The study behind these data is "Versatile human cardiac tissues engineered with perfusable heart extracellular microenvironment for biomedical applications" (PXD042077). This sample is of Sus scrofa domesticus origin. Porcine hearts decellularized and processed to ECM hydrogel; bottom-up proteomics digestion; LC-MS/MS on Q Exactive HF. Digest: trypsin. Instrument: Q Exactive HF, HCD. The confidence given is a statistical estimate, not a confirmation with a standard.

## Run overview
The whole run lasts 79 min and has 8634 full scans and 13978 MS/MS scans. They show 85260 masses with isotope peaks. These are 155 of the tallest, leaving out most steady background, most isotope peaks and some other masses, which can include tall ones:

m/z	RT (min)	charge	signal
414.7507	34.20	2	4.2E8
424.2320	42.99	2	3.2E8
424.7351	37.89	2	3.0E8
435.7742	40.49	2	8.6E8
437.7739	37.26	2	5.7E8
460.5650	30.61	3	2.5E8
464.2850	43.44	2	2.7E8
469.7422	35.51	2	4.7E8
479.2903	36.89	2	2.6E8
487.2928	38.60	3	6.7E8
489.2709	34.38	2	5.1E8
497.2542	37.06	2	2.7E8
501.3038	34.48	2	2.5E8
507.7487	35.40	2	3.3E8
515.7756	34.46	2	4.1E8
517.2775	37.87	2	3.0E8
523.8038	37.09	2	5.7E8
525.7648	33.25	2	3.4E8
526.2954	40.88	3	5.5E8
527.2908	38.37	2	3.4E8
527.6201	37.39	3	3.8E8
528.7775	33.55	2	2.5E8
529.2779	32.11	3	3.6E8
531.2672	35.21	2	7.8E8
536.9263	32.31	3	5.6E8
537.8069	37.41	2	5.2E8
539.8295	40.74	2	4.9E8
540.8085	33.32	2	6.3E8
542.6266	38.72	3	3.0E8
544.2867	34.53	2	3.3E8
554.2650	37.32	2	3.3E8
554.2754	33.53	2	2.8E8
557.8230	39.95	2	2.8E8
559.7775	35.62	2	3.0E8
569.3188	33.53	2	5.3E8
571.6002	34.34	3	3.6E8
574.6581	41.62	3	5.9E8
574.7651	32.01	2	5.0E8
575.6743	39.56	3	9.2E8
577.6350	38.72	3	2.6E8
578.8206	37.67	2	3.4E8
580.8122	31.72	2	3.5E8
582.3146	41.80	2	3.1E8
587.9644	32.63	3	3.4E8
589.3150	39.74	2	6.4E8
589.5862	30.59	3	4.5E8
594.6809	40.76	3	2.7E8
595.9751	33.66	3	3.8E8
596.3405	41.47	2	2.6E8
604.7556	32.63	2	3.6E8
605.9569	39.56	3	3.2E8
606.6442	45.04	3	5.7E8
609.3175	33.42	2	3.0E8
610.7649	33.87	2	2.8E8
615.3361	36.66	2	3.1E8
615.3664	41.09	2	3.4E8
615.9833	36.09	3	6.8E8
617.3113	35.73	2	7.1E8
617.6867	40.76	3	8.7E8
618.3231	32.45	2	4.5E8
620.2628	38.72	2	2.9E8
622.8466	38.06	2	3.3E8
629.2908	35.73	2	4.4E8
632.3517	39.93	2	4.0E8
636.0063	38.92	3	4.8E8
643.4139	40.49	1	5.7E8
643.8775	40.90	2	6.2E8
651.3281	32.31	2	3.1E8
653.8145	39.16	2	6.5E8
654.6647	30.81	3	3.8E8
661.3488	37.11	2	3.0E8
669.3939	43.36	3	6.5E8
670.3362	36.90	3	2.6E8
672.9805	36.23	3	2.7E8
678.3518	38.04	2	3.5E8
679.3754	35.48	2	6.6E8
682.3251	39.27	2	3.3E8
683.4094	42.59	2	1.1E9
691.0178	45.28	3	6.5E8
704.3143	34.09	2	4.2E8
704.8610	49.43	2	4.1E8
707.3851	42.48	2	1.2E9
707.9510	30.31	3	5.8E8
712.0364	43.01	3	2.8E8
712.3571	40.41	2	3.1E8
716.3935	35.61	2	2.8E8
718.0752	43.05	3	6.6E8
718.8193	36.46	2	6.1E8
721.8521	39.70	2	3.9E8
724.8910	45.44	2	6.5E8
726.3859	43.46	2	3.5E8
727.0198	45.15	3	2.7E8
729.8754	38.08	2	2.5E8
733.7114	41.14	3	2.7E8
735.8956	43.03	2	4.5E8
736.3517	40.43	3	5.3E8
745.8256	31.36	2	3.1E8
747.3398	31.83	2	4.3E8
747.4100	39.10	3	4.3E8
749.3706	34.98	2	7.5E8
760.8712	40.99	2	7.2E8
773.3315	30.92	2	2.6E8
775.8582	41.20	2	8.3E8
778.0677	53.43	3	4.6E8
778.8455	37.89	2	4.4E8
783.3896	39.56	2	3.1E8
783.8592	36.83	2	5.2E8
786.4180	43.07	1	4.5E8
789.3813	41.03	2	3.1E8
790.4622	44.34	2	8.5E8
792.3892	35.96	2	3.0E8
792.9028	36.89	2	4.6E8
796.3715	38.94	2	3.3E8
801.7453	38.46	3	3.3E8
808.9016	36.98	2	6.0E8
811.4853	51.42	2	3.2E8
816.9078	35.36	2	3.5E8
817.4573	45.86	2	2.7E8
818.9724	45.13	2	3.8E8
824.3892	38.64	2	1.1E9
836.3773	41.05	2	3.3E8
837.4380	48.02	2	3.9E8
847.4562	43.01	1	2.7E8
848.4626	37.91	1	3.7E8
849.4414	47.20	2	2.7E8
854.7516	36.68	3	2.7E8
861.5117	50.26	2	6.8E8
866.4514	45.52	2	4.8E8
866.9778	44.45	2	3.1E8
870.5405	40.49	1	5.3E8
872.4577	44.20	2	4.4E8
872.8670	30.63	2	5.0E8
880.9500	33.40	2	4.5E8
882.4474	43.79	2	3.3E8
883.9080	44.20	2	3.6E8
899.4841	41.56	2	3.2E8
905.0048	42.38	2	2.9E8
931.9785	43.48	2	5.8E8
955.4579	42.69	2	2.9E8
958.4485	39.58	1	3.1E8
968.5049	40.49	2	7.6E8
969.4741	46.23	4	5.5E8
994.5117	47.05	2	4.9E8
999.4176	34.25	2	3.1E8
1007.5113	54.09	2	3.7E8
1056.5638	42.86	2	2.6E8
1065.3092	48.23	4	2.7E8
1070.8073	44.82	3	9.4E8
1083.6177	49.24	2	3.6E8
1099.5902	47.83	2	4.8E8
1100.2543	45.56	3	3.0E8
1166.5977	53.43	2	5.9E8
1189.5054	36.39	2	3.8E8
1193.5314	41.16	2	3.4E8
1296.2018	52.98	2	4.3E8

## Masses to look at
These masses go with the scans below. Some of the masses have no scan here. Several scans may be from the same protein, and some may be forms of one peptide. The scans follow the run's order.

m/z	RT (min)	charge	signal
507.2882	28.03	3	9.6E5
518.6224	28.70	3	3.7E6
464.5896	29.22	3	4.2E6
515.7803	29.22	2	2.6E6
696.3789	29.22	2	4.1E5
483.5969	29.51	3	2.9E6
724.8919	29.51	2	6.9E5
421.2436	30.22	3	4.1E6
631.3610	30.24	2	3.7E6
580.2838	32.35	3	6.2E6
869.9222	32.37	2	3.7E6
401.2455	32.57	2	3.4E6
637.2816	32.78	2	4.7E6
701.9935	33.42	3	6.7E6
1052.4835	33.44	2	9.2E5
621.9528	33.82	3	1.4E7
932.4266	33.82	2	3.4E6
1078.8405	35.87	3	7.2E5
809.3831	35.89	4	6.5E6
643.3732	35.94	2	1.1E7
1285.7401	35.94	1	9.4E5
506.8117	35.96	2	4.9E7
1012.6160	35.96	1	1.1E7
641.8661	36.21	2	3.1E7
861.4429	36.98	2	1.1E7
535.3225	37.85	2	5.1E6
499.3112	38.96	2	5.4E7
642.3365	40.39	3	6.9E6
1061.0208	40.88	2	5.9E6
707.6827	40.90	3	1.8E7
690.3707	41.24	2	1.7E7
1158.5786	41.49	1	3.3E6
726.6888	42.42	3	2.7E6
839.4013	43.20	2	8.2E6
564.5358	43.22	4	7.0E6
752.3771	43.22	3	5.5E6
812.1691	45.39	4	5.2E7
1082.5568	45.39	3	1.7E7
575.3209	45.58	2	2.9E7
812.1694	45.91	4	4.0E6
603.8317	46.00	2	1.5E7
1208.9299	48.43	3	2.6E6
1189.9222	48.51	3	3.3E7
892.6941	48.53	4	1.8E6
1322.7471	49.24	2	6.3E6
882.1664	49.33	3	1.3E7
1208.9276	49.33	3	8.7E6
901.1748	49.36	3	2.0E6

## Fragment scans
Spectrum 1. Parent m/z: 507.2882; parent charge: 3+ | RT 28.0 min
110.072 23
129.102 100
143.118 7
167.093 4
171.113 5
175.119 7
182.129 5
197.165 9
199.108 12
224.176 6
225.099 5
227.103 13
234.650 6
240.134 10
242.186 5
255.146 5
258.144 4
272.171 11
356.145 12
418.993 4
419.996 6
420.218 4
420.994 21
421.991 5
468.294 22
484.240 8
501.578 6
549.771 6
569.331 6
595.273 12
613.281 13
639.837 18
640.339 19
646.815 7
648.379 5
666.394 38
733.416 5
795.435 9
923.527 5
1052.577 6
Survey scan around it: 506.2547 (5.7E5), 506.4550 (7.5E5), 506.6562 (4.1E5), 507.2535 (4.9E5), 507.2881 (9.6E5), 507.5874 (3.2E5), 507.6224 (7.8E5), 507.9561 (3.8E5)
Candidate peptides:
  KIPEEKEPTPVPR 99%
Protein: Titin (A0A480SN35)
Interpreted peaks:
* 175.12 = y1
* 224.18 = b2-H2O
* 234.65 = y4++
* 242.19 = b2
* 255.15 = y2-NH3
* 272.17 = y2
* 356.15 = int PEE
* 468.29 = y4
* 484.24 = int PEEK
* 613.28 = int PEEKE
* 639.84 = y11++
* 640.34 = y11++ isotope
* 648.38 = y6-H2O
* 666.39 = y6
* 795.44 = y7
* 923.53 = y8

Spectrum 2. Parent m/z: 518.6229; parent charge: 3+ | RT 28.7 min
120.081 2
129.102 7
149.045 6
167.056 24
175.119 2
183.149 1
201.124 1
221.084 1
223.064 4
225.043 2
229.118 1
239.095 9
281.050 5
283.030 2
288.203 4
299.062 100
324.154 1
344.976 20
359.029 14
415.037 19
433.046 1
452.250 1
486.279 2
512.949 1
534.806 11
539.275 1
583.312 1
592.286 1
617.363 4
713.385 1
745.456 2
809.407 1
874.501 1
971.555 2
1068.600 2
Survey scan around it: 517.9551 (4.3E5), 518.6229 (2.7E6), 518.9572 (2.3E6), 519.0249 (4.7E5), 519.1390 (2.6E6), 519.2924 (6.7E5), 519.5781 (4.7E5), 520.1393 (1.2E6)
Candidate peptides:
  KVEEPPEKVTEIR 90%
Protein: Titin (A0A480SN35)
Interpreted peaks:
* 175.12 = y1
* 288.20 = y2
* 486.28 = y8++
* 512.95 = precursor-NH3+++
* 534.81 = y9++
* 583.31 = b5
* 617.36 = y5
* 713.39 = y12++
* 745.46 = y6
* 809.41 = b7
* 874.50 = y7
* 971.56 = y8
* 1068.60 = y9

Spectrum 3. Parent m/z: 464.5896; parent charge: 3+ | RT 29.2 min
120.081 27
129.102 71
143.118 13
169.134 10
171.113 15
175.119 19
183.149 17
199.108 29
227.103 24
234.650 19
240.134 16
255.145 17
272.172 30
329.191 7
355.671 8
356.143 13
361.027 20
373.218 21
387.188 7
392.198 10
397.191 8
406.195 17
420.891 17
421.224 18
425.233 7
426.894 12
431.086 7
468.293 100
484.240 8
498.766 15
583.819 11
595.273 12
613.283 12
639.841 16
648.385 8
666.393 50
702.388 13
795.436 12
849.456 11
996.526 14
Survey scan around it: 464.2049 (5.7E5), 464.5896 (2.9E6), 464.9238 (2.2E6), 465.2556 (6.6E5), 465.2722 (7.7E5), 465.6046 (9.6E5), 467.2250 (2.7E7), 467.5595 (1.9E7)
Relative to scan 1, the neutral mass is about 128.10 Da lighter. The peaks in common include that scan's y1, y2, y4, y4++, y6, y7 and y11++.
Candidate peptides:
  IPEEKEPTPVPR 99%
Protein: Titin (A0A480SN35)
Interpreted peaks:
* 175.12 = y1
* 183.15 = a2
* 234.65 = y4++
* 255.15 = y2-NH3
* 272.17 = y2
* 356.14 = int PEE
* 387.19 = int EEK
* 426.89 = y11+++
* 468.29 = y4
* 484.24 = int PEEK
* 613.28 = int PEEKE
* 639.84 = y11++
* 648.39 = y6-H2O
* 666.39 = y6
* 795.44 = y7

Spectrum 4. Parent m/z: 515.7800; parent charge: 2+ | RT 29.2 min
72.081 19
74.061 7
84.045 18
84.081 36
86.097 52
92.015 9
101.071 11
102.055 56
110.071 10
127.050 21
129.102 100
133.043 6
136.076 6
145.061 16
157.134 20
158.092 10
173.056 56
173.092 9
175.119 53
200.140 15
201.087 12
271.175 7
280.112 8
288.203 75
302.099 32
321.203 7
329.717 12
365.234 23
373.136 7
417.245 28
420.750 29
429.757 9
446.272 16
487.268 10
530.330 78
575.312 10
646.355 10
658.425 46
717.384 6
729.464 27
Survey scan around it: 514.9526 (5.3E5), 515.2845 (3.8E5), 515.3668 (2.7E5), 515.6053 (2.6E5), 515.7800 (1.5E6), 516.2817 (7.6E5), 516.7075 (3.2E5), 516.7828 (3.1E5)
Candidate peptides:
  GDEAKLEIR 99%
Protein: Titin (A0A480SN35)
Interpreted peaks:
* 84.05 = immonium E-H2O
* 84.08 = immonium K-NH3
* 86.10 = immonium L/I
* 102.06 = immonium E
* 145.06 = a2
* 158.09 = y1-NH3
* 173.06 = b2
* 173.09 = int EA-CO
* 175.12 = y1
* 200.14 = int AK
* 201.09 = int EA
* 271.18 = y2-NH3
* 288.20 = y2
* 302.10 = b3
* 321.20 = y5-NH3++
* 329.72 = y5++
* 365.23 = y6++
* 373.14 = b4
* 417.25 = y3
* 420.75 = y7-H2O++
* 429.76 = y7++
* 487.27 = y8++
* 530.33 = y4
* 658.43 = y5
* 729.46 = y6

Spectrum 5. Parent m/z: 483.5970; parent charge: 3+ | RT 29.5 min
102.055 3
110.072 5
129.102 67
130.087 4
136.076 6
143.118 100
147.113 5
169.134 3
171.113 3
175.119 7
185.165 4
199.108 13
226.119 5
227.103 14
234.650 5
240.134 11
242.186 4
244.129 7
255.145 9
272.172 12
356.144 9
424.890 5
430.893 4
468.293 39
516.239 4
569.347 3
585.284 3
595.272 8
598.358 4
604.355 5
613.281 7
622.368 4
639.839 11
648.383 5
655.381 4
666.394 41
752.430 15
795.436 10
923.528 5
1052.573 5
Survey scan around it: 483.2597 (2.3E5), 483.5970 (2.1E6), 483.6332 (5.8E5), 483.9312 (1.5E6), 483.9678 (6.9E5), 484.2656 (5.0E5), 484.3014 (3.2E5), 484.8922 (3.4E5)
Relative to scan 3, the neutral mass is about 57.02 Da heavier. The peaks in common include scan 3's y1, y2, y4, y4++, y6, y7 and y11++.
Candidate peptides:
  [+57.0215]-IPEEKEPTPVPR 90%
Protein: Titin (A0A480SN35)
Interpreted peaks:
* 102.06 = immonium E
* 143.12 = a1
* 171.11 = b1
* 175.12 = y1
* 199.11 = int PT
* 227.10 = int PE
* 234.65 = y4++
* 255.15 = y2-NH3
* 272.17 = y2
* 356.14 = int PEE
* 468.29 = y4
* 569.35 = y5
* 613.28 = int PEEKE
* 639.84 = y11++
* 648.38 = y6-H2O
* 666.39 = y6
* 795.44 = y7
* 923.53 = y8
* 1052.57 = y9

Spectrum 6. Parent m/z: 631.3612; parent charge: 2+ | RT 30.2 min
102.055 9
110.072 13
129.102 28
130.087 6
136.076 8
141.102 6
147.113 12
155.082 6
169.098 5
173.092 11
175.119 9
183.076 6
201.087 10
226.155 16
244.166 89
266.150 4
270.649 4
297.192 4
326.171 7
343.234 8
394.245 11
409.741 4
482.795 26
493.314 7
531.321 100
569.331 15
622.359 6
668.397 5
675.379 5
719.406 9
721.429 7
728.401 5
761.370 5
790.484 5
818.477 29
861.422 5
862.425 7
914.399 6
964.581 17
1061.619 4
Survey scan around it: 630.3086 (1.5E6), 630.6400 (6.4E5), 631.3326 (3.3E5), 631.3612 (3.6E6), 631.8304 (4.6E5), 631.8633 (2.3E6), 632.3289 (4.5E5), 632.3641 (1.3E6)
Candidate peptides:
  EAPPAKVPEVPK 99%
Protein: Titin (A0A480SN35)
Interpreted peaks:
* 102.06 = a1
* 129.10 = y1-H2O
* 130.09 = y1-NH3
* 141.10 = int AP-CO
* 147.11 = y1
* 169.10 = int AP
* 173.09 = a2
* 183.08 = b2-H2O
* 201.09 = b2
* 226.16 = y2-H2O
* 244.17 = y2
* 266.15 = int APP
* 297.19 = int PAK
* 326.17 = int VPE
* 343.23 = y3
* 394.25 = int PPAK
* 482.80 = y9++
* 493.31 = int PPAKV
* 531.32 = y10++
* 569.33 = y5
* 622.36 = precursor-H2O++
* 668.40 = y6
* 675.38 = b7-H2O
* 964.58 = y9

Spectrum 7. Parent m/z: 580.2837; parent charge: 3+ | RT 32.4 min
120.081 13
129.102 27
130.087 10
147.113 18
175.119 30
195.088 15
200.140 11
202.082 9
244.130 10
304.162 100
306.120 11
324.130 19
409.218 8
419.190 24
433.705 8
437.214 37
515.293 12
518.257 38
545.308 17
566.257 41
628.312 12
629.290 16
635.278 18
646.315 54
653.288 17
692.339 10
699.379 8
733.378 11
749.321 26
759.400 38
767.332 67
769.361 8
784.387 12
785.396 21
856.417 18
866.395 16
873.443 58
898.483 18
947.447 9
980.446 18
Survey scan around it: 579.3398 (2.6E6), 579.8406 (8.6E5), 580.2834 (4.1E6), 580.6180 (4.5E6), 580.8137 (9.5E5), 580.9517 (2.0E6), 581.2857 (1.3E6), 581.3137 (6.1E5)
Candidate peptides:
  HGEIESNVNLQVDER 99%
Protein: Titin (A0A480SN35)
Interpreted peaks:
* 175.12 = y1
* 195.09 = b2
* 202.08 = int SN
* 304.16 = y2
* 306.12 = b3-H2O
* 324.13 = b3
* 409.22 = a4
* 419.19 = y3
* 433.71 = b8++
* 437.21 = b4
* 518.26 = y4
* 566.26 = b5
* 628.31 = y5-H2O
* 629.29 = y5-NH3
* 635.28 = b6-H2O
* 646.32 = y5
* 653.29 = b6
* 749.32 = b7-H2O
* 759.40 = y6
* 767.33 = b7
* 856.42 = y7-NH3
* 866.40 = b8
* 873.44 = y7
* 980.45 = b9

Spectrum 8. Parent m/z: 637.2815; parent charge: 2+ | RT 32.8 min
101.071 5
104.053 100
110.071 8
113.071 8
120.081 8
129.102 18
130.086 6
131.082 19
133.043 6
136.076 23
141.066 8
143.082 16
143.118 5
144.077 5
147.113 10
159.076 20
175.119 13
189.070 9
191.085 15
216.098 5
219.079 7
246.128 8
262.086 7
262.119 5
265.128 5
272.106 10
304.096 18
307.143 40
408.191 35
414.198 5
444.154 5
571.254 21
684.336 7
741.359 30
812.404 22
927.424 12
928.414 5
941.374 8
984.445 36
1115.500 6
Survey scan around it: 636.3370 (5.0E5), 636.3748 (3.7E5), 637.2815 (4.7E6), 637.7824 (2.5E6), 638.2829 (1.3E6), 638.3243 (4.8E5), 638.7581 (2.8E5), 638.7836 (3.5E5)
Candidate peptides:
  ASMGDAGLYTC[+57.0215]K 99%
Protein: Titin (A0A480SN35)
Interpreted peaks:
* 104.05 = immonium M
* 129.10 = y1-H2O
* 130.09 = y1-NH3
* 131.08 = a2
* 133.04 = immonium C(cam)
* 136.08 = immonium Y
* 141.07 = b2-H2O
* 147.11 = y1
* 159.08 = b2
* 189.07 = int MG
* 191.09 = int SM-CO
* 219.08 = int SM
* 262.09 = int TC[+57.0215]
* 262.12 = a3
* 272.11 = b3-H2O
* 304.10 = int MGD
* 307.14 = y2
* 408.19 = y3
* 444.15 = b5-H2O
* 571.25 = y4
* 684.34 = y5
* 741.36 = y6
* 812.40 = y7
* 927.42 = y8
* 984.45 = y9

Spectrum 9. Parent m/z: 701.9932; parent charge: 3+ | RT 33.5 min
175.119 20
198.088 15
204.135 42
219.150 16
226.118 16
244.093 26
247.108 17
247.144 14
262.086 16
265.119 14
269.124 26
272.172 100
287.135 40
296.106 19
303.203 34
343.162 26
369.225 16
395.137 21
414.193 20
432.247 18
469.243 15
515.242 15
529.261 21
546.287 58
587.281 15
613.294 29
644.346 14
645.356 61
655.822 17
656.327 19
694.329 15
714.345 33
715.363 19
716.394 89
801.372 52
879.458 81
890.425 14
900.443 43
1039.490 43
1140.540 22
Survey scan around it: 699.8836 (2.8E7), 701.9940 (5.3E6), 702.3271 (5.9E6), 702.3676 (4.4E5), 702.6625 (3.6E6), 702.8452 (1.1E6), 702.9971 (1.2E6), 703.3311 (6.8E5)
Candidate peptides:
  VDKGDTGQYTC[+57.0215]YAVNEVGK 99%
Protein: Titin (A0A480SN35)
Interpreted peaks:
* 204.14 = y2
* 244.09 = int NE
* 247.11 = int YT-H2O
* 262.09 = int TC[+57.0215]
* 265.12 = int YT
* 269.12 = int TGQ-H2O
* 287.14 = int TGQ
* 303.20 = y3
* 343.16 = int VNE
* 395.14 = int C[+57.0215]YA
* 432.25 = y4
* 515.24 = b5
* 529.26 = y5-NH3
* 546.29 = y5
* 645.36 = y6
* 716.39 = y7
* 801.37 = b8
* 879.46 = y8
* 1039.49 = y9
* 1140.54 = y10

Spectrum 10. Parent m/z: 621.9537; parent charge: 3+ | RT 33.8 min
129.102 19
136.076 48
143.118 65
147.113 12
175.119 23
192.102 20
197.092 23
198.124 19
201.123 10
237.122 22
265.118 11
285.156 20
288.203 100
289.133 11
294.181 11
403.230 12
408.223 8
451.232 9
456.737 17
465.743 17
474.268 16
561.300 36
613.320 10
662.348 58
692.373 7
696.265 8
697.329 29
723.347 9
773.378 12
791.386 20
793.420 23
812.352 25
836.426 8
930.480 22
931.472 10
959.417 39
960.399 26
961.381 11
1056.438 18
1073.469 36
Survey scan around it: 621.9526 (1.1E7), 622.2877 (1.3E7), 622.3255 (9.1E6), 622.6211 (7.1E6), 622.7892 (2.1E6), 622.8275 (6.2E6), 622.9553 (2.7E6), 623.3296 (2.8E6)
Candidate peptides:
  YTC[+57.0215]KYEDLETSADLR 99%
Protein: Titin (A0A480SN35)
Interpreted peaks:
* 136.08 = immonium Y
* 175.12 = y1
* 237.12 = a2
* 265.12 = b2
* 288.20 = y2
* 289.13 = int C[+57.0215]K
* 403.23 = y3
* 474.27 = y4
* 561.30 = y5
* 662.35 = y6
* 773.38 = y7-H2O
* 791.39 = y7
* 1056.44 = b8-NH3
* 1073.47 = b8

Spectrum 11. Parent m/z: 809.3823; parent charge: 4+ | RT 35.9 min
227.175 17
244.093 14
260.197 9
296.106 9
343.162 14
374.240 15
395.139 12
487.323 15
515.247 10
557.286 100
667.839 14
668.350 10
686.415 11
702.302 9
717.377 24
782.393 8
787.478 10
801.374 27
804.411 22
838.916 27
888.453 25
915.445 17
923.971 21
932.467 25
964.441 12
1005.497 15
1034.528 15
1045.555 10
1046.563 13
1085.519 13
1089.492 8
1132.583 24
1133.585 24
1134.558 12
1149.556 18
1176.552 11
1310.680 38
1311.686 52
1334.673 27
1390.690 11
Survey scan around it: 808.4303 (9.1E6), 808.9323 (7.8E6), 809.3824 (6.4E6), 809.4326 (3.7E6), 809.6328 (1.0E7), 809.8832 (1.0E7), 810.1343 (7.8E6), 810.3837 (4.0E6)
Compared with scan 9, this peptide measures about 1130.54 Da heavier. Recurring here: that scan's b5 and b8. Shifted by that mass: that scan's y2 to 1334.67 (y12 here).
Candidate peptides:
  VDKGDTGQYTC[+57.0215]YAVNEVGKDSC[+57.0215]TAQLNIK 99%
Protein: Titin (A0A480SN35)
Interpreted peaks:
* 244.09 = int NE
* 260.20 = y2
* 343.16 = int VNE
* 374.24 = y3
* 395.14 = int C[+57.0215]YA
* 487.32 = y4
* 515.25 = b5
* 667.84 = y12++
* 686.42 = y6
* 717.38 = y13++
* 801.37 = b8
* 838.92 = y15++
* 888.45 = y16++
* 923.97 = y17++
* 964.44 = b9
* 1005.50 = y18++
* 1034.53 = y9
* 1085.52 = y19++
* 1149.56 = y10
* 1334.67 = y12
Probable second peptide in the scan: LLEQSIQSAQEIEK [z=2] - b2 227.18, y7 804.41, y8 932.47, y9 1045.56, y10 1132.58

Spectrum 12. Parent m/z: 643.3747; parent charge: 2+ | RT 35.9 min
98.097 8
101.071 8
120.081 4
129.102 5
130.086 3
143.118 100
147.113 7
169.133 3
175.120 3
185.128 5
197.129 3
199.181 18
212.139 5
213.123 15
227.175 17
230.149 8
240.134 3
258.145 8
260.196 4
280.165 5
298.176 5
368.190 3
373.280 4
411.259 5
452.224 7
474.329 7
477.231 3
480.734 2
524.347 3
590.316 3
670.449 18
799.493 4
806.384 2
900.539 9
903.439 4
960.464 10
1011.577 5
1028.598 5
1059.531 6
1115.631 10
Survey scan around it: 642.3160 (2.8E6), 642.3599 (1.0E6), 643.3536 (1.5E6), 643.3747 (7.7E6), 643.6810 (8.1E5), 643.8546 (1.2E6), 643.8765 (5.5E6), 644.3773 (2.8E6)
Candidate peptides:
  [+57.0215]-LSQTEPVTLIK 85%
  something else 15%
Protein: Titin (A0A480SN35)
Interpreted peaks:
* 101.07 = immonium Q
* 129.10 = y1-H2O
* 130.09 = y1-NH3
* 143.12 = a1
* 147.11 = y1
* 169.13 = int PV-CO
* 197.13 = int PV
* 199.18 = int LI-CO
* 227.18 = int LI
* 230.15 = a2
* 240.13 = b2-H2O
* 258.15 = b2
* 260.20 = y2
* 280.17 = int PVT-H2O
* 298.18 = int PVT
* 368.19 = b3-H2O
* 373.28 = y3
* 411.26 = int PVTL
* 474.33 = y4
* 524.35 = int PVTLI
* 670.45 = y6
* 799.49 = y7
* 900.54 = y8
* 1011.58 = y9-NH3
* 1028.60 = y9
* 1115.63 = y10

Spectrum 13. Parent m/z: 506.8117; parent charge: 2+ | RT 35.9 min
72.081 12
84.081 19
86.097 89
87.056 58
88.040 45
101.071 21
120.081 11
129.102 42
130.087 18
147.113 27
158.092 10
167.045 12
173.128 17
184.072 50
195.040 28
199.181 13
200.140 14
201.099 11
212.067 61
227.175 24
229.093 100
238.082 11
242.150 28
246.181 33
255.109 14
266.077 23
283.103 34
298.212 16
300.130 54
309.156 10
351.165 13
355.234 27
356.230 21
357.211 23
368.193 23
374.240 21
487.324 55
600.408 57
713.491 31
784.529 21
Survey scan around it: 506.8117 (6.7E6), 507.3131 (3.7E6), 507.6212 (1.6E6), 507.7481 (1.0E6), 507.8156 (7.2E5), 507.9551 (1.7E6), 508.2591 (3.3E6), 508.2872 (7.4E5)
Candidate peptides:
  NNALLLQVK 99%
Protein: Titin (A0A480SN35)
Interpreted peaks:
* 72.08 = immonium V
* 84.08 = immonium K-NH3
* 86.10 = immonium L/I
* 87.06 = a1
* 101.07 = immonium Q
* 129.10 = y1-H2O
* 130.09 = y1-NH3
* 147.11 = y1
* 199.18 = int LL-CO
* 201.10 = a2
* 212.07 = b2-NH3
* 227.18 = int LL
* 229.09 = b2
* 242.15 = int LQ
* 246.18 = y2
* 283.10 = b3-NH3
* 298.21 = int ALL
* 300.13 = b3
* 355.23 = int LLQ
* 356.23 = y3-H2O
* 357.21 = y3-NH3
* 374.24 = y3
* 487.32 = y4
* 600.41 = y5
* 713.49 = y6
* 784.53 = y7

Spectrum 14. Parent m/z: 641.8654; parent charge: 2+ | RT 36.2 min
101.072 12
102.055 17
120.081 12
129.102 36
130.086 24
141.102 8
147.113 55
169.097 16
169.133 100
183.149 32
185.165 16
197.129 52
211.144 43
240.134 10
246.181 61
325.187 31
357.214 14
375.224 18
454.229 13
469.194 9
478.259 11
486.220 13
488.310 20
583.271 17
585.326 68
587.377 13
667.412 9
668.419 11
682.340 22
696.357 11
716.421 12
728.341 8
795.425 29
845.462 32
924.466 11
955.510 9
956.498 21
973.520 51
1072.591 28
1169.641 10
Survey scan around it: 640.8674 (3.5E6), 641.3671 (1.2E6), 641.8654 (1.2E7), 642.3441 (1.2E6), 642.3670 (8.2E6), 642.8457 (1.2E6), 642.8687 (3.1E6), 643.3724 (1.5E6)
Candidate peptides:
  IPVQEEVIEVK 99%
Protein: Titin (A0A480SN35)
Interpreted peaks:
* 101.07 = immonium Q
* 102.06 = immonium E
* 129.10 = y1-H2O
* 130.09 = y1-NH3
* 147.11 = y1
* 169.13 = int PV-CO
* 183.15 = a2
* 197.13 = int PV
* 211.14 = b2
* 246.18 = y2
* 325.19 = int PVQ
* 357.21 = y3-H2O
* 375.22 = y3
* 454.23 = int PVQE
* 478.26 = y8-H2O++
* 486.22 = int VQEE
* 488.31 = y4
* 583.27 = int PVQEE
* 585.33 = y10++
* 587.38 = y5
* 682.34 = int PVQEEV
* 696.36 = b6
* 716.42 = y6
* 795.43 = b7
* 845.46 = y7
* 955.51 = y8-H2O
* 956.50 = y8-NH3
* 973.52 = y8
* 1072.59 = y9
* 1169.64 = y10

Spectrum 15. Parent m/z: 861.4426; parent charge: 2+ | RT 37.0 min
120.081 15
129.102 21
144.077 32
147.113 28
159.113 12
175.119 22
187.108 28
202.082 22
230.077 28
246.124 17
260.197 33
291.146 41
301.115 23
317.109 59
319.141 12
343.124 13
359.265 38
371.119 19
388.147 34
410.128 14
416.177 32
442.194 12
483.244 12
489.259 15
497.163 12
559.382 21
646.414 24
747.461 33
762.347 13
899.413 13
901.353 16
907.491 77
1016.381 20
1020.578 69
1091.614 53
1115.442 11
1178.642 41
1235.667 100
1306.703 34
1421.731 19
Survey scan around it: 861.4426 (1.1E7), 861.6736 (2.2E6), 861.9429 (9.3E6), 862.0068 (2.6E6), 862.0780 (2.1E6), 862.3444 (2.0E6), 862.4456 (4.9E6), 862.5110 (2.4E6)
Candidate peptides:
  VSNDAGSALC[+57.0215]TSSIVIK 99%
Protein: Titin (A0A480SN35)
Interpreted peaks:
* 129.10 = y1-H2O
* 147.11 = y1
* 159.11 = a2
* 187.11 = b2
* 202.08 = int SN
* 230.08 = int ND
* 260.20 = y2
* 301.12 = int NDA
* 317.11 = int SND
* 359.27 = y3
* 388.15 = int SNDA
* 416.18 = b4
* 559.38 = y5
* 646.41 = y6
* 747.46 = y7
* 907.49 = y8
* 1020.58 = y9
* 1091.61 = y10
* 1178.64 = y11
* 1235.67 = y12
* 1306.70 = y13
* 1421.73 = y14

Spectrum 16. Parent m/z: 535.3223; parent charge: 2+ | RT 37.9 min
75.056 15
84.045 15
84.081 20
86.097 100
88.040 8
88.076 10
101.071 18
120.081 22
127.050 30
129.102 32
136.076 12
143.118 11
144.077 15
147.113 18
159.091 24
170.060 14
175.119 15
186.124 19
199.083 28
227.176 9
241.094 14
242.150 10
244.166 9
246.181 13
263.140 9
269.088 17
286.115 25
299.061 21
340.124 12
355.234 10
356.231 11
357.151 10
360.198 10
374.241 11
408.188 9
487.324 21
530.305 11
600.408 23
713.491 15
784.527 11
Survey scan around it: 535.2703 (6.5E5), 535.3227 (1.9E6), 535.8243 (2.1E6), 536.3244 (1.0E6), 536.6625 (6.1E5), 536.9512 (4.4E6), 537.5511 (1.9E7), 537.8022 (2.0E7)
Relative to scan 13, the neutral mass is about 57.02 Da heavier. Recurring here: that scan's y1, y2, y3, y4, y5, y6 and y7. Shifted by that mass: scan 13's b2 to 286.12, b3 to 357.15.
Candidate peptides:
  [+57.0215]-NNALLLQVK 65%
  something else 35%
Protein: Titin (A0A480SN35), if the peptide is right
Interpreted peaks:
* 84.05 = immonium Q-NH3
* 84.08 = immonium K-NH3
* 86.10 = immonium L/I
* 101.07 = immonium Q
* 129.10 = y1-H2O
* 144.08 = a1
* 147.11 = y1
* 227.18 = int LL
* 242.15 = int LQ
* 244.17 = y4++
* 246.18 = y2
* 269.09 = b2-NH3
* 286.12 = b2
* 340.12 = b3-NH3
* 355.23 = int LLQ
* 356.23 = y3-H2O
* 357.15 = b3
* 374.24 = y3
* 487.32 = y4
* 600.41 = y5
* 713.49 = y6
* 784.53 = y7

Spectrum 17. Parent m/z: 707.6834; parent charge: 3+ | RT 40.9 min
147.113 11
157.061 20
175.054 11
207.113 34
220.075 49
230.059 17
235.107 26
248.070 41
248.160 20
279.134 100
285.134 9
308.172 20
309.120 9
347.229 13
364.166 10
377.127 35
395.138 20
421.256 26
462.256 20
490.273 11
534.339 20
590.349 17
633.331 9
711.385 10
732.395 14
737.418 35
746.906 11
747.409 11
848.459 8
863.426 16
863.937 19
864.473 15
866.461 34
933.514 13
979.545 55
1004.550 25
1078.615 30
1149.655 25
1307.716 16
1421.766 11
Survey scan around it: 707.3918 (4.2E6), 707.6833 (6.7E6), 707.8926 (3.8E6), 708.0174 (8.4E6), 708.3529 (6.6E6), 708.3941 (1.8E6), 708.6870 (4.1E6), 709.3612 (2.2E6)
Candidate peptides:
  C[+57.0215]SFSFANGTAVLEFKDVTK 99%
Protein: Titin (A0A480SN35)
Interpreted peaks:
* 147.11 = y1
* 207.11 = int SF-CO
* 220.08 = a2
* 230.06 = b2-H2O
* 235.11 = int SF
* 248.07 = b2
* 248.16 = y2
* 347.23 = y3
* 377.13 = b3-H2O
* 395.14 = b3
* 462.26 = y4
* 490.27 = y8++
* 590.35 = y5
* 711.39 = y13++
* 737.42 = y6
* 746.91 = y14++
* 747.41 = y14++ isotope
* 848.46 = y7-H2O
* 866.46 = y7
* 979.55 = y8
* 1078.62 = y9
* 1149.66 = y10
* 1307.72 = y12
* 1421.77 = y13

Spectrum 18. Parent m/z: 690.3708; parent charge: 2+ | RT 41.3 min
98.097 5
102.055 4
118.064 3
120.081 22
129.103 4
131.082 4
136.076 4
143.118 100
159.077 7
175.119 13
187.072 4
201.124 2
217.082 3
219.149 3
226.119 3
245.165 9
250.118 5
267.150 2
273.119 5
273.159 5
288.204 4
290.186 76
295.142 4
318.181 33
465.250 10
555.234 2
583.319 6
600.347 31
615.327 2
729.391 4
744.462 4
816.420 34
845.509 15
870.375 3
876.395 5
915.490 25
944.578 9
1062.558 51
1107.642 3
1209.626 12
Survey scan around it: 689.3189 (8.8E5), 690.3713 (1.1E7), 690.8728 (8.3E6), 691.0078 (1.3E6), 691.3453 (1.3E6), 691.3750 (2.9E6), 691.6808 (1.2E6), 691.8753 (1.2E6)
Candidate peptides:
  [+57.0215]-LFFVSEPQSIR 85%
  something else 15%
Protein: Titin (A0A480SN35)
Interpreted peaks:
* 102.06 = immonium E
* 120.08 = immonium F
* 143.12 = a1
* 175.12 = y1
* 201.12 = int SI
* 217.08 = int SE
* 226.12 = int PQ
* 267.15 = int FF-CO
* 288.20 = y2
* 290.19 = a2
* 295.14 = int FF
* 318.18 = b2
* 465.25 = b3
* 583.32 = y5-NH3
* 600.35 = y5
* 729.39 = y6
* 816.42 = y7
* 915.49 = y8
* 1062.56 = y9
* 1209.63 = y10

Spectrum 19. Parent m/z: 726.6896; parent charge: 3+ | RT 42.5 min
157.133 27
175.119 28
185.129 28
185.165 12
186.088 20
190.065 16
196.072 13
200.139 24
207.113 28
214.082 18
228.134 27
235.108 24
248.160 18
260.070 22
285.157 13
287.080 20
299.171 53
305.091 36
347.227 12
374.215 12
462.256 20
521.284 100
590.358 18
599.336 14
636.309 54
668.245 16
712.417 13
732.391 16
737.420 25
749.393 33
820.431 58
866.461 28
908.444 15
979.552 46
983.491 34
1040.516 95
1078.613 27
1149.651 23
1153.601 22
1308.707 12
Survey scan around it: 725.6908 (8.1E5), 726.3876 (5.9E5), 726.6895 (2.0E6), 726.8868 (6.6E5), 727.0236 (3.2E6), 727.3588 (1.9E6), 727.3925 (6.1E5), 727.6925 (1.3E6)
Relative to scan 17, the neutral mass is about 57.02 Da heavier. Shared peaks include scan 17's y2, y3, y4, y6, y7, y8, y9 and y10. Shifted by that mass: that scan's b2 to 305.09.
Candidate peptides:
  [+57.0215]-C[+57.0215]SFSFANGTAVLEFKDVTK 75%
  something else 25%
Protein: Titin (A0A480SN35), if the peptide is right
Interpreted peaks:
* 190.07 = a1
* 248.16 = y2
* 287.08 = b2-H2O
* 305.09 = b2
* 347.23 = y3
* 462.26 = y4
* 668.25 = b5-H2O
* 737.42 = y6
* 820.43 = y15++
* 866.46 = y7
* 979.55 = y8
* 1078.61 = y9
* 1149.65 = y10

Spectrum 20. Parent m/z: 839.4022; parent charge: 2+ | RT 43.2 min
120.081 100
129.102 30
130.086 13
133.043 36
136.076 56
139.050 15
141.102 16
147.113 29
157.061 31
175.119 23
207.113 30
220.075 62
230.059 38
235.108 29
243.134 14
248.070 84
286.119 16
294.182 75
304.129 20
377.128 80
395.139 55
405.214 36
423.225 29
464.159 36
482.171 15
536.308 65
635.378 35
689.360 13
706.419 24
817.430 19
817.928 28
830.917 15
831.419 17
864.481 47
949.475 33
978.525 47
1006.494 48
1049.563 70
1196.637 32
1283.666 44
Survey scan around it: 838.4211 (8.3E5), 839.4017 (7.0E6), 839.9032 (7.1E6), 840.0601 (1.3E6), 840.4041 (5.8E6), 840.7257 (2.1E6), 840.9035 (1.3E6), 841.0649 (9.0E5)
Against scan 17, this peptide measures about 443.24 Da lighter. Shared peaks include that scan's b2, b3 and y1. Moved by the same mass: scan 17's y6 to 294.18 (y2 here), y7 to 423.23 (y3 here), y8 to 536.31 (y4 here), y9 to 635.38 (y5 here), y10 to 706.42 (y6 here).
Candidate peptides:
  C[+57.0215]SFSFANGTAVLEFK 99%
Protein: Titin (A0A480SN35)
Interpreted peaks:
* 120.08 = immonium F
* 129.10 = y1-H2O
* 130.09 = y1-NH3
* 133.04 = a1
* 147.11 = y1
* 207.11 = int SF-CO
* 220.08 = a2
* 230.06 = b2-H2O
* 235.11 = int SF
* 243.13 = int LE
* 248.07 = b2
* 294.18 = y2
* 377.13 = b3-H2O
* 395.14 = b3
* 405.21 = y3-H2O
* 423.23 = y3
* 464.16 = b4-H2O
* 482.17 = b4
* 536.31 = y4
* 635.38 = y5
* 706.42 = y6
* 864.48 = y8
* 978.53 = y9
* 1049.56 = y10
* 1196.64 = y11
* 1283.67 = y12

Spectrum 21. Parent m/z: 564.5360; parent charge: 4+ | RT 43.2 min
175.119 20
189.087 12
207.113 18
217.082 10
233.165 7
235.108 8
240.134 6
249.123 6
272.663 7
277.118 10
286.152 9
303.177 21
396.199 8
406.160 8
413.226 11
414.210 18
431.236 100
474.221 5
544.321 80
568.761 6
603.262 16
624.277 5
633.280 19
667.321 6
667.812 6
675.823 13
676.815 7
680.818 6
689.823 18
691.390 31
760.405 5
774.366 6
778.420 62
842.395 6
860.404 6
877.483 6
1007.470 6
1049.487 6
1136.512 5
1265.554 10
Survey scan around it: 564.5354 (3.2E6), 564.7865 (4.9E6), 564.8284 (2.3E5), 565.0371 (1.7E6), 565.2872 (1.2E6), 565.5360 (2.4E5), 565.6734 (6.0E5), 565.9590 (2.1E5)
Candidate peptides:
  SEKEEKEFEELVSFIQQR 99%
Protein: Titin (A0A480SN35)
Interpreted peaks:
* 175.12 = y1
* 189.09 = a2
* 207.11 = int SF-CO
* 217.08 = b2
* 235.11 = int SF
* 249.12 = int EF-CO
* 272.66 = y4++
* 277.12 = int EF
* 286.15 = y2-NH3
* 303.18 = y2
* 406.16 = int EFE
* 413.23 = y3-H2O
* 414.21 = y3-NH3
* 431.24 = y3
* 474.22 = b4
* 544.32 = y4
* 568.76 = b9++
* 603.26 = b5
* 624.28 = b10-H2O++
* 633.28 = b10++
* 680.82 = b11-H2O++
* 689.82 = b11++
* 691.39 = y5
* 760.41 = y6-H2O
* 774.37 = b13-NH3++
* 778.42 = y6
* 842.40 = b7-H2O
* 860.40 = b7
* 877.48 = y7
* 1007.47 = b8
* 1136.51 = b9
* 1265.55 = b10

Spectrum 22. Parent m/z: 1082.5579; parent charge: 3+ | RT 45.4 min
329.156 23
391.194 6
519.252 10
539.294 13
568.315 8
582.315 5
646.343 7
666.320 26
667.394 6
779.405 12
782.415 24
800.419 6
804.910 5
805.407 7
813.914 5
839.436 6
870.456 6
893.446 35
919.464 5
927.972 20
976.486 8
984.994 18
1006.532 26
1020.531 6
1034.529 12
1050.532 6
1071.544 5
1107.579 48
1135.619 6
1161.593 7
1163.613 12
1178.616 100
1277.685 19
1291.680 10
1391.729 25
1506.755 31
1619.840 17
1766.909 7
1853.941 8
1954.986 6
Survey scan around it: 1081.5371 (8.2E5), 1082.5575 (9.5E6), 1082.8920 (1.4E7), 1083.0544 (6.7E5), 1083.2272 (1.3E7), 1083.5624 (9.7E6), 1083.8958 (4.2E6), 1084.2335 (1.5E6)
Candidate peptides:
  DGRPLKDGPNIQTSFLDNVATLNIFQTDR 99%
Protein: Titin (A0A480SN35)
Interpreted peaks:
* 329.16 = b3
* 391.19 = y3
* 519.25 = y4
* 539.29 = b5
* 582.32 = b11++
* 646.34 = b12++
* 666.32 = y5
* 667.39 = b6
* 779.41 = y6
* 782.42 = b7
* 804.91 = b15-H2O++
* 805.41 = b15-NH3++
* 813.91 = b15++
* 839.44 = b8
* 870.46 = b16++
* 893.45 = y7
* 919.46 = b9-NH3
* 927.97 = b17++
* 976.49 = b18-NH3++
* 984.99 = b18++
* 1006.53 = y8
* 1034.53 = b19++
* 1050.53 = b10
* 1107.58 = y9
* 1135.62 = a11
* 1161.59 = y10-NH3
* 1163.61 = b11
* 1178.62 = y10
* 1277.69 = y11
* 1291.68 = b12
* 1391.73 = y12
* 1506.76 = y13
* 1619.84 = y14
* 1766.91 = y15
* 1853.94 = y16
* 1954.99 = y17

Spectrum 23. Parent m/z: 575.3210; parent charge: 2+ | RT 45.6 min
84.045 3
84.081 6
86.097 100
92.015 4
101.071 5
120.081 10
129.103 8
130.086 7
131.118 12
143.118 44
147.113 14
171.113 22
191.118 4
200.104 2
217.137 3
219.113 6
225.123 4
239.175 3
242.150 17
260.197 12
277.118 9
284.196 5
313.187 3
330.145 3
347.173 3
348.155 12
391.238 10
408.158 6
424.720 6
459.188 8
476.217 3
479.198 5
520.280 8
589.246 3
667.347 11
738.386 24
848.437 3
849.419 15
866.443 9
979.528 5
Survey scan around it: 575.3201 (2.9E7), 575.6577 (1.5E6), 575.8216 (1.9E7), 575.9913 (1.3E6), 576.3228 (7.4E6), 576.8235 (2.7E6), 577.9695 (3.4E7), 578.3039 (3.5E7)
Candidate peptides:
  GLLQAFEMLK 99%
Protein: Titin (A0A480SN35)
Interpreted peaks:
* 84.05 = immonium E-H2O
* 84.08 = immonium K-NH3
* 86.10 = immonium L/I
* 101.07 = immonium Q
* 120.08 = immonium F
* 129.10 = y1-H2O
* 130.09 = y1-NH3
* 143.12 = a2
* 147.11 = y1
* 171.11 = b2
* 191.12 = int AF-CO
* 200.10 = int QA
* 219.11 = int AF
* 242.15 = int LQ
* 260.20 = y2
* 277.12 = int FE
* 284.20 = b3
* 313.19 = int LQA
* 330.15 = int AFE-H2O
* 347.17 = int QAF
* 348.16 = int AFE
* 391.24 = y3
* 408.16 = int FEM
* 424.72 = y7-H2O++
* 476.22 = int QAFE
* 479.20 = int AFEM
* 520.28 = y4
* 667.35 = y5
* 738.39 = y6
* 848.44 = y7-H2O
* 849.42 = y7-NH3
* 866.44 = y7
* 979.53 = y8

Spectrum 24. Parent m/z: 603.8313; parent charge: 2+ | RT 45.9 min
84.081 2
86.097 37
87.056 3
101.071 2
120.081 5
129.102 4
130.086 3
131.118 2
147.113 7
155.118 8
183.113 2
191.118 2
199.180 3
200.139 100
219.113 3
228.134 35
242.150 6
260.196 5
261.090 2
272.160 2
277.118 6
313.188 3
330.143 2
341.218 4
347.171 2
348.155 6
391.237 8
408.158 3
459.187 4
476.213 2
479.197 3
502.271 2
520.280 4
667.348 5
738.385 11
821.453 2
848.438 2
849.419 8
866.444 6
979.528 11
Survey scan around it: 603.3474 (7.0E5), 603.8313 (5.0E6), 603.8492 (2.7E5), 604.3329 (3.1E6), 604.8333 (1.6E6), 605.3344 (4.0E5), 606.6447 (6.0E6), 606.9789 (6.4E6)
Compared with scan 23, the neutral mass is about 57.02 Da heavier. Shared peaks include scan 23's y1, y2, y3, y4, y5, y6, y7 and y8. Moved by the same mass: that scan's b2 to 228.13, b3 to 341.22.
Candidate peptides:
  [+57.0215]-GLLQAFEMLK 70%
  something else 30%
Protein: Titin (A0A480SN35), if the peptide is right
Interpreted peaks:
* 84.08 = immonium K-NH3
* 86.10 = immonium L/I
* 87.06 = a1
* 101.07 = immonium Q
* 120.08 = immonium F
* 129.10 = y1-H2O
* 130.09 = y1-NH3
* 147.11 = y1
* 191.12 = int AF-CO
* 200.14 = a2
* 219.11 = int AF
* 228.13 = b2
* 242.15 = int LQ
* 260.20 = y2
* 261.09 = int EM
* 277.12 = int FE
* 313.19 = int LQA
* 330.14 = int AFE-H2O
* 341.22 = b3
* 347.17 = int QAF
* 348.16 = int AFE
* 391.24 = y3
* 408.16 = int FEM
* 476.21 = int QAFE
* 479.20 = int AFEM
* 502.27 = y4-H2O
* 520.28 = y4
* 667.35 = y5
* 738.39 = y6
* 848.44 = y7-H2O
* 849.42 = y7-NH3
* 866.44 = y7
* 979.53 = y8

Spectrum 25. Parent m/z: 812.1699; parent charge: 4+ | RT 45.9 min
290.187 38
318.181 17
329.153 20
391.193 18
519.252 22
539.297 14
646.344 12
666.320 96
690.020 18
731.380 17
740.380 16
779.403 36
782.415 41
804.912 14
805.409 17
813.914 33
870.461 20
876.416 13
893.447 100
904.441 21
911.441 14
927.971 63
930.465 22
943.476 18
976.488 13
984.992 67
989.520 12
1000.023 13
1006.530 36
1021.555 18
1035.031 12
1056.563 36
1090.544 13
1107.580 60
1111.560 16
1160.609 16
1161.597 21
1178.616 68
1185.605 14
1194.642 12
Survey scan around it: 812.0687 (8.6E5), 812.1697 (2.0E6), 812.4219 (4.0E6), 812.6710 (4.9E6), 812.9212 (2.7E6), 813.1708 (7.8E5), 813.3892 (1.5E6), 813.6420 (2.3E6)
Same neutral mass as scan 22, in a different charge state. The peaks in common include scan 22's y3, y4, y5, y6, y7, y8, y9 and y10.
Candidate peptides:
  DGRPLKDGPNIQTSFLDNVATLNIFQTDR 99%
Protein: Titin (A0A480SN35)
Interpreted peaks:
* 329.15 = b3
* 391.19 = y3
* 519.25 = y4
* 539.30 = b5
* 646.34 = b12++
* 666.32 = y5
* 690.02 = b19+++
* 731.38 = b14-H2O++
* 740.38 = b14++
* 779.40 = y6
* 782.42 = b7
* 804.91 = b15-H2O++
* 805.41 = b15-NH3++
* 813.91 = b15++
* 870.46 = b16++
* 876.42 = y7-NH3
* 893.45 = y7
* 927.97 = b17++
* 984.99 = b18++
* 1006.53 = y8
* 1090.54 = y9-NH3
* 1107.58 = y9
* 1111.56 = b21-H2O++
* 1160.61 = y10-H2O
* 1161.60 = y10-NH3
* 1178.62 = y10

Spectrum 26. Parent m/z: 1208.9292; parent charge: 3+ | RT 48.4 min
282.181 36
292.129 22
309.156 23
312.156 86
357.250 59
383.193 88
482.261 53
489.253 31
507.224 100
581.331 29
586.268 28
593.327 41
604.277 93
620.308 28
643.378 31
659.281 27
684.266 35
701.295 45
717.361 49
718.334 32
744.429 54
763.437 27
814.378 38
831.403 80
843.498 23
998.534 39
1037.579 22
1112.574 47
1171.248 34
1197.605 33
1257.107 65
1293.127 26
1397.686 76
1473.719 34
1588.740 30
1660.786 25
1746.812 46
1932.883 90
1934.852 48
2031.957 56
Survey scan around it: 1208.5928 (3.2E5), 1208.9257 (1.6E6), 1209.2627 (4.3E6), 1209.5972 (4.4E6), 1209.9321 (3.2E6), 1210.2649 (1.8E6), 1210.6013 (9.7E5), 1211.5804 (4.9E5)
Candidate peptides:
  NPPFFDIPLAPVDAVVGESADFEC[+57.0215]H[+57.0215]VTGTQPIK 40%
  something else 60%
Protein: Titin (A0A480SN35), if the peptide is right
Interpreted peaks:
* 282.18 = int PLA
* 292.13 = b3-NH3
* 309.16 = b3
* 312.16 = int PVD
* 357.25 = y3
* 383.19 = int APVD
* 482.26 = int PVDAV
* 489.25 = int PPFF
* 507.22 = int PFFD
* 581.33 = int PVDAVV
* 586.27 = b5-NH3
* 593.33 = int PLAPVD
* 604.28 = int PPFFD
* 620.31 = int PFFDI
* 643.38 = y6
* 701.30 = b6-NH3
* 717.36 = int PPFFDI
* 744.43 = y7
* 814.38 = b7-NH3
* 831.40 = b7
* 843.50 = y8
* 1037.58 = y9
* 1112.57 = b10
* 1197.61 = y10
* 1257.11 = y23++
* 1397.69 = y26++
* 1473.72 = y12
* 1588.74 = y13
* 1746.81 = y15
* 1932.88 = y17
* 2031.96 = y18

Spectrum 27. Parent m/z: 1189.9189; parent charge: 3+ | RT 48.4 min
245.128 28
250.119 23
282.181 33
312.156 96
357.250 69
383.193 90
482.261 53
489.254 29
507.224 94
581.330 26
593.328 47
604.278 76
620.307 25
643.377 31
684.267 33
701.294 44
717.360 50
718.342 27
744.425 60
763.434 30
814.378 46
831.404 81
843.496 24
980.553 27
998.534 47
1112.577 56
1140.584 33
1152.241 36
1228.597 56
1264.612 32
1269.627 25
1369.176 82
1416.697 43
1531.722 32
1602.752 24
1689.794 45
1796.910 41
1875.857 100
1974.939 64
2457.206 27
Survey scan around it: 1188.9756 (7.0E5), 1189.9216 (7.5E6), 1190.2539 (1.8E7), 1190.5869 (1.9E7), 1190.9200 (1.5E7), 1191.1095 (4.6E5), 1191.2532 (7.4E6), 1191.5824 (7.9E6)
Candidate peptides:
  NPPFFDIPLAPVDAVVGESADFEC[+57.0215]HVTGTQPIK 90%
Protein: Titin (A0A480SN35)
Interpreted peaks:
* 245.13 = int PF
* 282.18 = int PLA
* 312.16 = int PVD
* 357.25 = y3
* 383.19 = int APVD
* 482.26 = int PVDAV
* 489.25 = int PPFF
* 507.22 = int PFFD
* 581.33 = int PVDAVV
* 593.33 = int PLAPVD
* 604.28 = int PPFFD
* 620.31 = int PFFDI
* 643.38 = y6
* 701.29 = b6-NH3
* 717.36 = int PPFFDI
* 744.43 = y7
* 814.38 = b7-NH3
* 831.40 = b7
* 843.50 = y8
* 980.55 = y9
* 1112.58 = b10
* 1140.58 = y10
* 1228.60 = y23++
* 1269.63 = y11
* 1369.18 = y26++
* 1416.70 = y12
* 1531.72 = y13
* 1602.75 = y14
* 1689.79 = y15
* 1875.86 = y17
* 1974.94 = y18

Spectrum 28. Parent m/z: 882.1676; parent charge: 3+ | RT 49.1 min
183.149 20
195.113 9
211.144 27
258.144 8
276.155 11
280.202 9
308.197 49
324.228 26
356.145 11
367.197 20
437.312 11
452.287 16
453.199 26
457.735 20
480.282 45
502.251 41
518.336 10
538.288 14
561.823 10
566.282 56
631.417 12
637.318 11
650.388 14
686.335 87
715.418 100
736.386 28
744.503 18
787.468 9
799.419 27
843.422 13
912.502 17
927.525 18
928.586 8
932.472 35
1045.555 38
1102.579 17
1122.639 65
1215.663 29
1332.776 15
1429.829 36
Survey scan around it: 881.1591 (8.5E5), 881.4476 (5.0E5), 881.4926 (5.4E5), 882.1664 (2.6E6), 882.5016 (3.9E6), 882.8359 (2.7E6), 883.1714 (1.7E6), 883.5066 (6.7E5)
Candidate peptides:
  AVPPEEIPPTAIPPIPLLLPSPEEK 90%
Protein: Titin (A0A480SN35)
Interpreted peaks:
* 183.15 = int IP-CO
* 195.11 = int PP
* 211.14 = int IP
* 258.14 = y2-H2O
* 276.16 = y2
* 308.20 = int IPP
* 324.23 = int IPL
* 356.15 = int PEE
* 367.20 = int PPTA
* 437.31 = int IPLL
* 453.20 = int PPEE
* 480.28 = int PPTAI
* 502.25 = y4
* 518.34 = int PPIPL
* 561.82 = y10++
* 566.28 = int PPEEI
* 631.42 = int PPIPLL
* 686.34 = y6
* 715.42 = y13++
* 736.39 = b7
* 799.42 = y7
* 912.50 = y8
* 1102.58 = b11
* 1122.64 = y10
* 1215.66 = b12
* 1332.78 = y12
* 1429.83 = y13

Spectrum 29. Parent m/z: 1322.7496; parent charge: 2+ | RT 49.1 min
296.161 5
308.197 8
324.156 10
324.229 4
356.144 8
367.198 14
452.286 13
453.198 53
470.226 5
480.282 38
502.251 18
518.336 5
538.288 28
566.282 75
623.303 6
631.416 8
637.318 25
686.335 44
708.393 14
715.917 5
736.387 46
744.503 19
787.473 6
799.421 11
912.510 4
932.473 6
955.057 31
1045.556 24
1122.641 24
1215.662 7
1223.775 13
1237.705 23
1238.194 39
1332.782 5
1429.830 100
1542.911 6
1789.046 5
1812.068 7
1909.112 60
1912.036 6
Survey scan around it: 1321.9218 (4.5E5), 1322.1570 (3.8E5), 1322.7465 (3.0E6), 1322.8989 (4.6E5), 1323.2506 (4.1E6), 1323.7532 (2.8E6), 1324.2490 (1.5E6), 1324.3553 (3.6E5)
The same neutral mass as scan 28, at another charge and at about the same time. Shared peaks include scan 28's b12, y4, y6, y7, y8, y10, y12 and y13.
Candidate peptides:
  AVPPEEIPPTAIPPIPLLLPSPEEK 99%
Protein: Titin (A0A480SN35)
Interpreted peaks:
* 296.16 = int PPT
* 308.20 = int IPP
* 324.16 = int PPE
* 324.23 = int IPL
* 356.14 = int PEE
* 367.20 = int PPTA
* 453.20 = int PPEE
* 480.28 = int PPTAI
* 502.25 = y4
* 518.34 = int PPIPL
* 566.28 = int PPEEI
* 623.30 = b6
* 631.42 = int PPIPLL
* 686.34 = y6
* 708.39 = a7
* 736.39 = b7
* 799.42 = y7
* 912.51 = y8
* 955.06 = y18++
* 1122.64 = y10
* 1215.66 = b12
* 1237.71 = y23++
* 1332.78 = y12
* 1429.83 = y13
* 1542.91 = y14
* 1812.07 = y17
* 1909.11 = y18

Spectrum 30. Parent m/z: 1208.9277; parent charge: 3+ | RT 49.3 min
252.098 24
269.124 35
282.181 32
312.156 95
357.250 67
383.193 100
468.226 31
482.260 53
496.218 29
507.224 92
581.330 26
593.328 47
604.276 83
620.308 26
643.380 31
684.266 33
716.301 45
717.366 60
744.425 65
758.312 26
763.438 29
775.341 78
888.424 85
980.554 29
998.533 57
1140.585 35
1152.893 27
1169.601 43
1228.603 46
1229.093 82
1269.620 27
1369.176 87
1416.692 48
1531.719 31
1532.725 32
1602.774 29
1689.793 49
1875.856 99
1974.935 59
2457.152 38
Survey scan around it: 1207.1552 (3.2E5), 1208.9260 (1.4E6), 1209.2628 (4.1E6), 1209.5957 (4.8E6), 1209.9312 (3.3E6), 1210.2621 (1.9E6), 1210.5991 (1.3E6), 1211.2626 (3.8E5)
Candidate peptides:
  [+57.0215]-NPPFFDIPLAPVDAVVGESADFEC[+57.0215]HVTGTQPIK 30%
  something else 70%
Protein: Titin (A0A480SN35), if the peptide is right
Interpreted peaks:
* 252.10 = b2-NH3
* 269.12 = b2
* 282.18 = int PLA
* 312.16 = int PVD
* 357.25 = y3
* 383.19 = int APVD
* 482.26 = int PVDAV
* 496.22 = b4-NH3
* 507.22 = int PFFD
* 581.33 = int PVDAVV
* 593.33 = int PLAPVD
* 604.28 = int PPFFD
* 620.31 = int PFFDI
* 643.38 = y6
* 744.43 = y7
* 758.31 = b6-NH3
* 775.34 = b6
* 888.42 = b7
* 980.55 = y9
* 1140.59 = y10
* 1169.60 = b10
* 1228.60 = y23++
* 1269.62 = y11
* 1369.18 = y26++
* 1416.69 = y12
* 1531.72 = y13
* 1532.73 = y13 isotope
* 1689.79 = y15
* 1875.86 = y17
* 1974.94 = y18

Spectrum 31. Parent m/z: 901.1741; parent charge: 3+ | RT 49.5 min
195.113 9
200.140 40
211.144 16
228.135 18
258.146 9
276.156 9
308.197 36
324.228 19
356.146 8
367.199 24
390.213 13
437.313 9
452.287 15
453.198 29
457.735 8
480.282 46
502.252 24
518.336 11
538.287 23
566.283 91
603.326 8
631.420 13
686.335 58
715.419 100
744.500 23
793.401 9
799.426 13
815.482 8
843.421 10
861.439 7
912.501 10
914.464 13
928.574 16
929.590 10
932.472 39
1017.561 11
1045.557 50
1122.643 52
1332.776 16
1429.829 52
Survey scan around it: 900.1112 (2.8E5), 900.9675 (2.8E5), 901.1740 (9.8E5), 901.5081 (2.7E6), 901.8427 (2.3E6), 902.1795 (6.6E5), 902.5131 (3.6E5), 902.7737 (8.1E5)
Candidate peptides:
  [+57.0215]-AVPPEEIPPTAIPPIPLLLPSPEEK 35%
  something else 65%
Protein: Titin (A0A480SN35), if the peptide is right
Interpreted peaks:
* 195.11 = int PP
* 200.14 = a2
* 211.14 = int IP
* 228.14 = b2
* 258.15 = y2-H2O
* 276.16 = y2
* 308.20 = int IPP
* 324.23 = int IPL
* 356.15 = int PEE
* 367.20 = int PPTA
* 437.31 = int IPLL
* 453.20 = int PPEE
* 480.28 = int PPTAI
* 502.25 = y4
* 518.34 = int PPIPL
* 566.28 = int PPEEI
* 631.42 = int PPIPLL
* 686.34 = y6
* 715.42 = y13++
* 793.40 = b7
* 799.43 = y7
* 912.50 = y8
* 1122.64 = y10
* 1332.78 = y12
* 1429.83 = y13

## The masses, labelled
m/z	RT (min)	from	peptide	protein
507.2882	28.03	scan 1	KIPEEKEPTPVPR	Titin (A0A480SN35)
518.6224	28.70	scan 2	KVEEPPEKVTEIR	Titin (A0A480SN35)
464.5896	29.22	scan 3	IPEEKEPTPVPR	Titin (A0A480SN35)
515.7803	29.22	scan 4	GDEAKLEIR	Titin (A0A480SN35)
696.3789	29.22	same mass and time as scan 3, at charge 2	IPEEKEPTPVPR	Titin (A0A480SN35)
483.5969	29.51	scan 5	[+57.0215]-IPEEKEPTPVPR	Titin (A0A480SN35)
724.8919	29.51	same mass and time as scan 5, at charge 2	[+57.0215]-IPEEKEPTPVPR	Titin (A0A480SN35)
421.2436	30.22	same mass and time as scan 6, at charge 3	EAPPAKVPEVPK	Titin (A0A480SN35)
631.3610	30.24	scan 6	EAPPAKVPEVPK	Titin (A0A480SN35)
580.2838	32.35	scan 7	HGEIESNVNLQVDER	Titin (A0A480SN35)
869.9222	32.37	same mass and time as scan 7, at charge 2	HGEIESNVNLQVDER	Titin (A0A480SN35)
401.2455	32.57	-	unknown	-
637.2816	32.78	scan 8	ASMGDAGLYTC[+57.0215]K	Titin (A0A480SN35)
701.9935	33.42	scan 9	VDKGDTGQYTC[+57.0215]YAVNEVGK	Titin (A0A480SN35)
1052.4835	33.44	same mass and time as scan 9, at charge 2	VDKGDTGQYTC[+57.0215]YAVNEVGK	Titin (A0A480SN35)
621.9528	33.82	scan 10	YTC[+57.0215]KYEDLETSADLR	Titin (A0A480SN35)
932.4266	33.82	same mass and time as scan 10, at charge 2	YTC[+57.0215]KYEDLETSADLR	Titin (A0A480SN35)
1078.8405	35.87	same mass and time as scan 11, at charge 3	VDKGDTGQYTC[+57.0215]YAVNEVGKDSC[+57.0215]TAQLNIK	Titin (A0A480SN35)
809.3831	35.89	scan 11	VDKGDTGQYTC[+57.0215]YAVNEVGKDSC[+57.0215]TAQLNIK	Titin (A0A480SN35)
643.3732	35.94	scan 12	[+57.0215]-LSQTEPVTLIK	Titin (A0A480SN35)
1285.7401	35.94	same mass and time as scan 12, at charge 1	[+57.0215]-LSQTEPVTLIK	Titin (A0A480SN35)
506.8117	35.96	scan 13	NNALLLQVK	Titin (A0A480SN35)
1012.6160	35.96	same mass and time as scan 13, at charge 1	NNALLLQVK	Titin (A0A480SN35)
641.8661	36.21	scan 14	IPVQEEVIEVK	Titin (A0A480SN35)
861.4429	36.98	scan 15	VSNDAGSALC[+57.0215]TSSIVIK	Titin (A0A480SN35)
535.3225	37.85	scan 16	[+57.0215]-NNALLLQVK (uncertain)	Titin (A0A480SN35), if the peptide is right
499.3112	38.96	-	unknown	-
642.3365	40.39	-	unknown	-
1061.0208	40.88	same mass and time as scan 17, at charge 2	C[+57.0215]SFSFANGTAVLEFKDVTK	Titin (A0A480SN35)
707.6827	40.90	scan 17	C[+57.0215]SFSFANGTAVLEFKDVTK	Titin (A0A480SN35)
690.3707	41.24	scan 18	[+57.0215]-LFFVSEPQSIR	Titin (A0A480SN35)
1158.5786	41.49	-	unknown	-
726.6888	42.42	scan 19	[+57.0215]-C[+57.0215]SFSFANGTAVLEFKDVTK (uncertain)	Titin (A0A480SN35), if the peptide is right
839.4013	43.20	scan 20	C[+57.0215]SFSFANGTAVLEFK	Titin (A0A480SN35)
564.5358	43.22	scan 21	SEKEEKEFEELVSFIQQR	Titin (A0A480SN35)
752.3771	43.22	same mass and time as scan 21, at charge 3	SEKEEKEFEELVSFIQQR	Titin (A0A480SN35)
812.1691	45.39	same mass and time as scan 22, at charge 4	DGRPLKDGPNIQTSFLDNVATLNIFQTDR	Titin (A0A480SN35)
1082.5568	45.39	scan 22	DGRPLKDGPNIQTSFLDNVATLNIFQTDR	Titin (A0A480SN35)
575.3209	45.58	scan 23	GLLQAFEMLK	Titin (A0A480SN35)
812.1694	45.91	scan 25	DGRPLKDGPNIQTSFLDNVATLNIFQTDR	Titin (A0A480SN35)
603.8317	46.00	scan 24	[+57.0215]-GLLQAFEMLK (uncertain)	Titin (A0A480SN35), if the peptide is right
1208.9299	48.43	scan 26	NPPFFDIPLAPVDAVVGESADFEC[+57.0215]H[+57.0215]VTGTQPIK (only a guess)	Titin (A0A480SN35), if the peptide is right
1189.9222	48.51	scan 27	NPPFFDIPLAPVDAVVGESADFEC[+57.0215]HVTGTQPIK	Titin (A0A480SN35)
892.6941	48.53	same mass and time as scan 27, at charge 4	NPPFFDIPLAPVDAVVGESADFEC[+57.0215]HVTGTQPIK	Titin (A0A480SN35)
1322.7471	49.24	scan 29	AVPPEEIPPTAIPPIPLLLPSPEEK	Titin (A0A480SN35)
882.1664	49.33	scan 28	AVPPEEIPPTAIPPIPLLLPSPEEK	Titin (A0A480SN35)
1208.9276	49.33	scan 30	[+57.0215]-NPPFFDIPLAPVDAVVGESADFEC[+57.0215]HVTGTQPIK (only a guess)	Titin (A0A480SN35), if the peptide is right
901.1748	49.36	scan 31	[+57.0215]-AVPPEEIPPTAIPPIPLLLPSPEEK (only a guess)	Titin (A0A480SN35), if the peptide is right

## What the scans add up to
- Scans 1, 2, 3, 4, 5, 6, 7, 8, 9, 10, 11, 12, 13, 14, 15, 17, 18, 20, 21, 22, 23, 25, 27, 28 and 29: 22 peptides of Titin (A0A480SN35). These scans cover residues 3560-3588, 3618-3650, 3682-3710, 3769-3777, 3779-3807, 3859-3877, 3921-3931, 3974-3982, 4000-4014, 4072-4081, 4099-4127, 4281-4295, 4418-4442, 4689-4699, 5020-5032, 5201-5212 and 5242-5254 of its 28113 residues. Scans 16, 19, 24, 26, 30 and 31 may belong here too.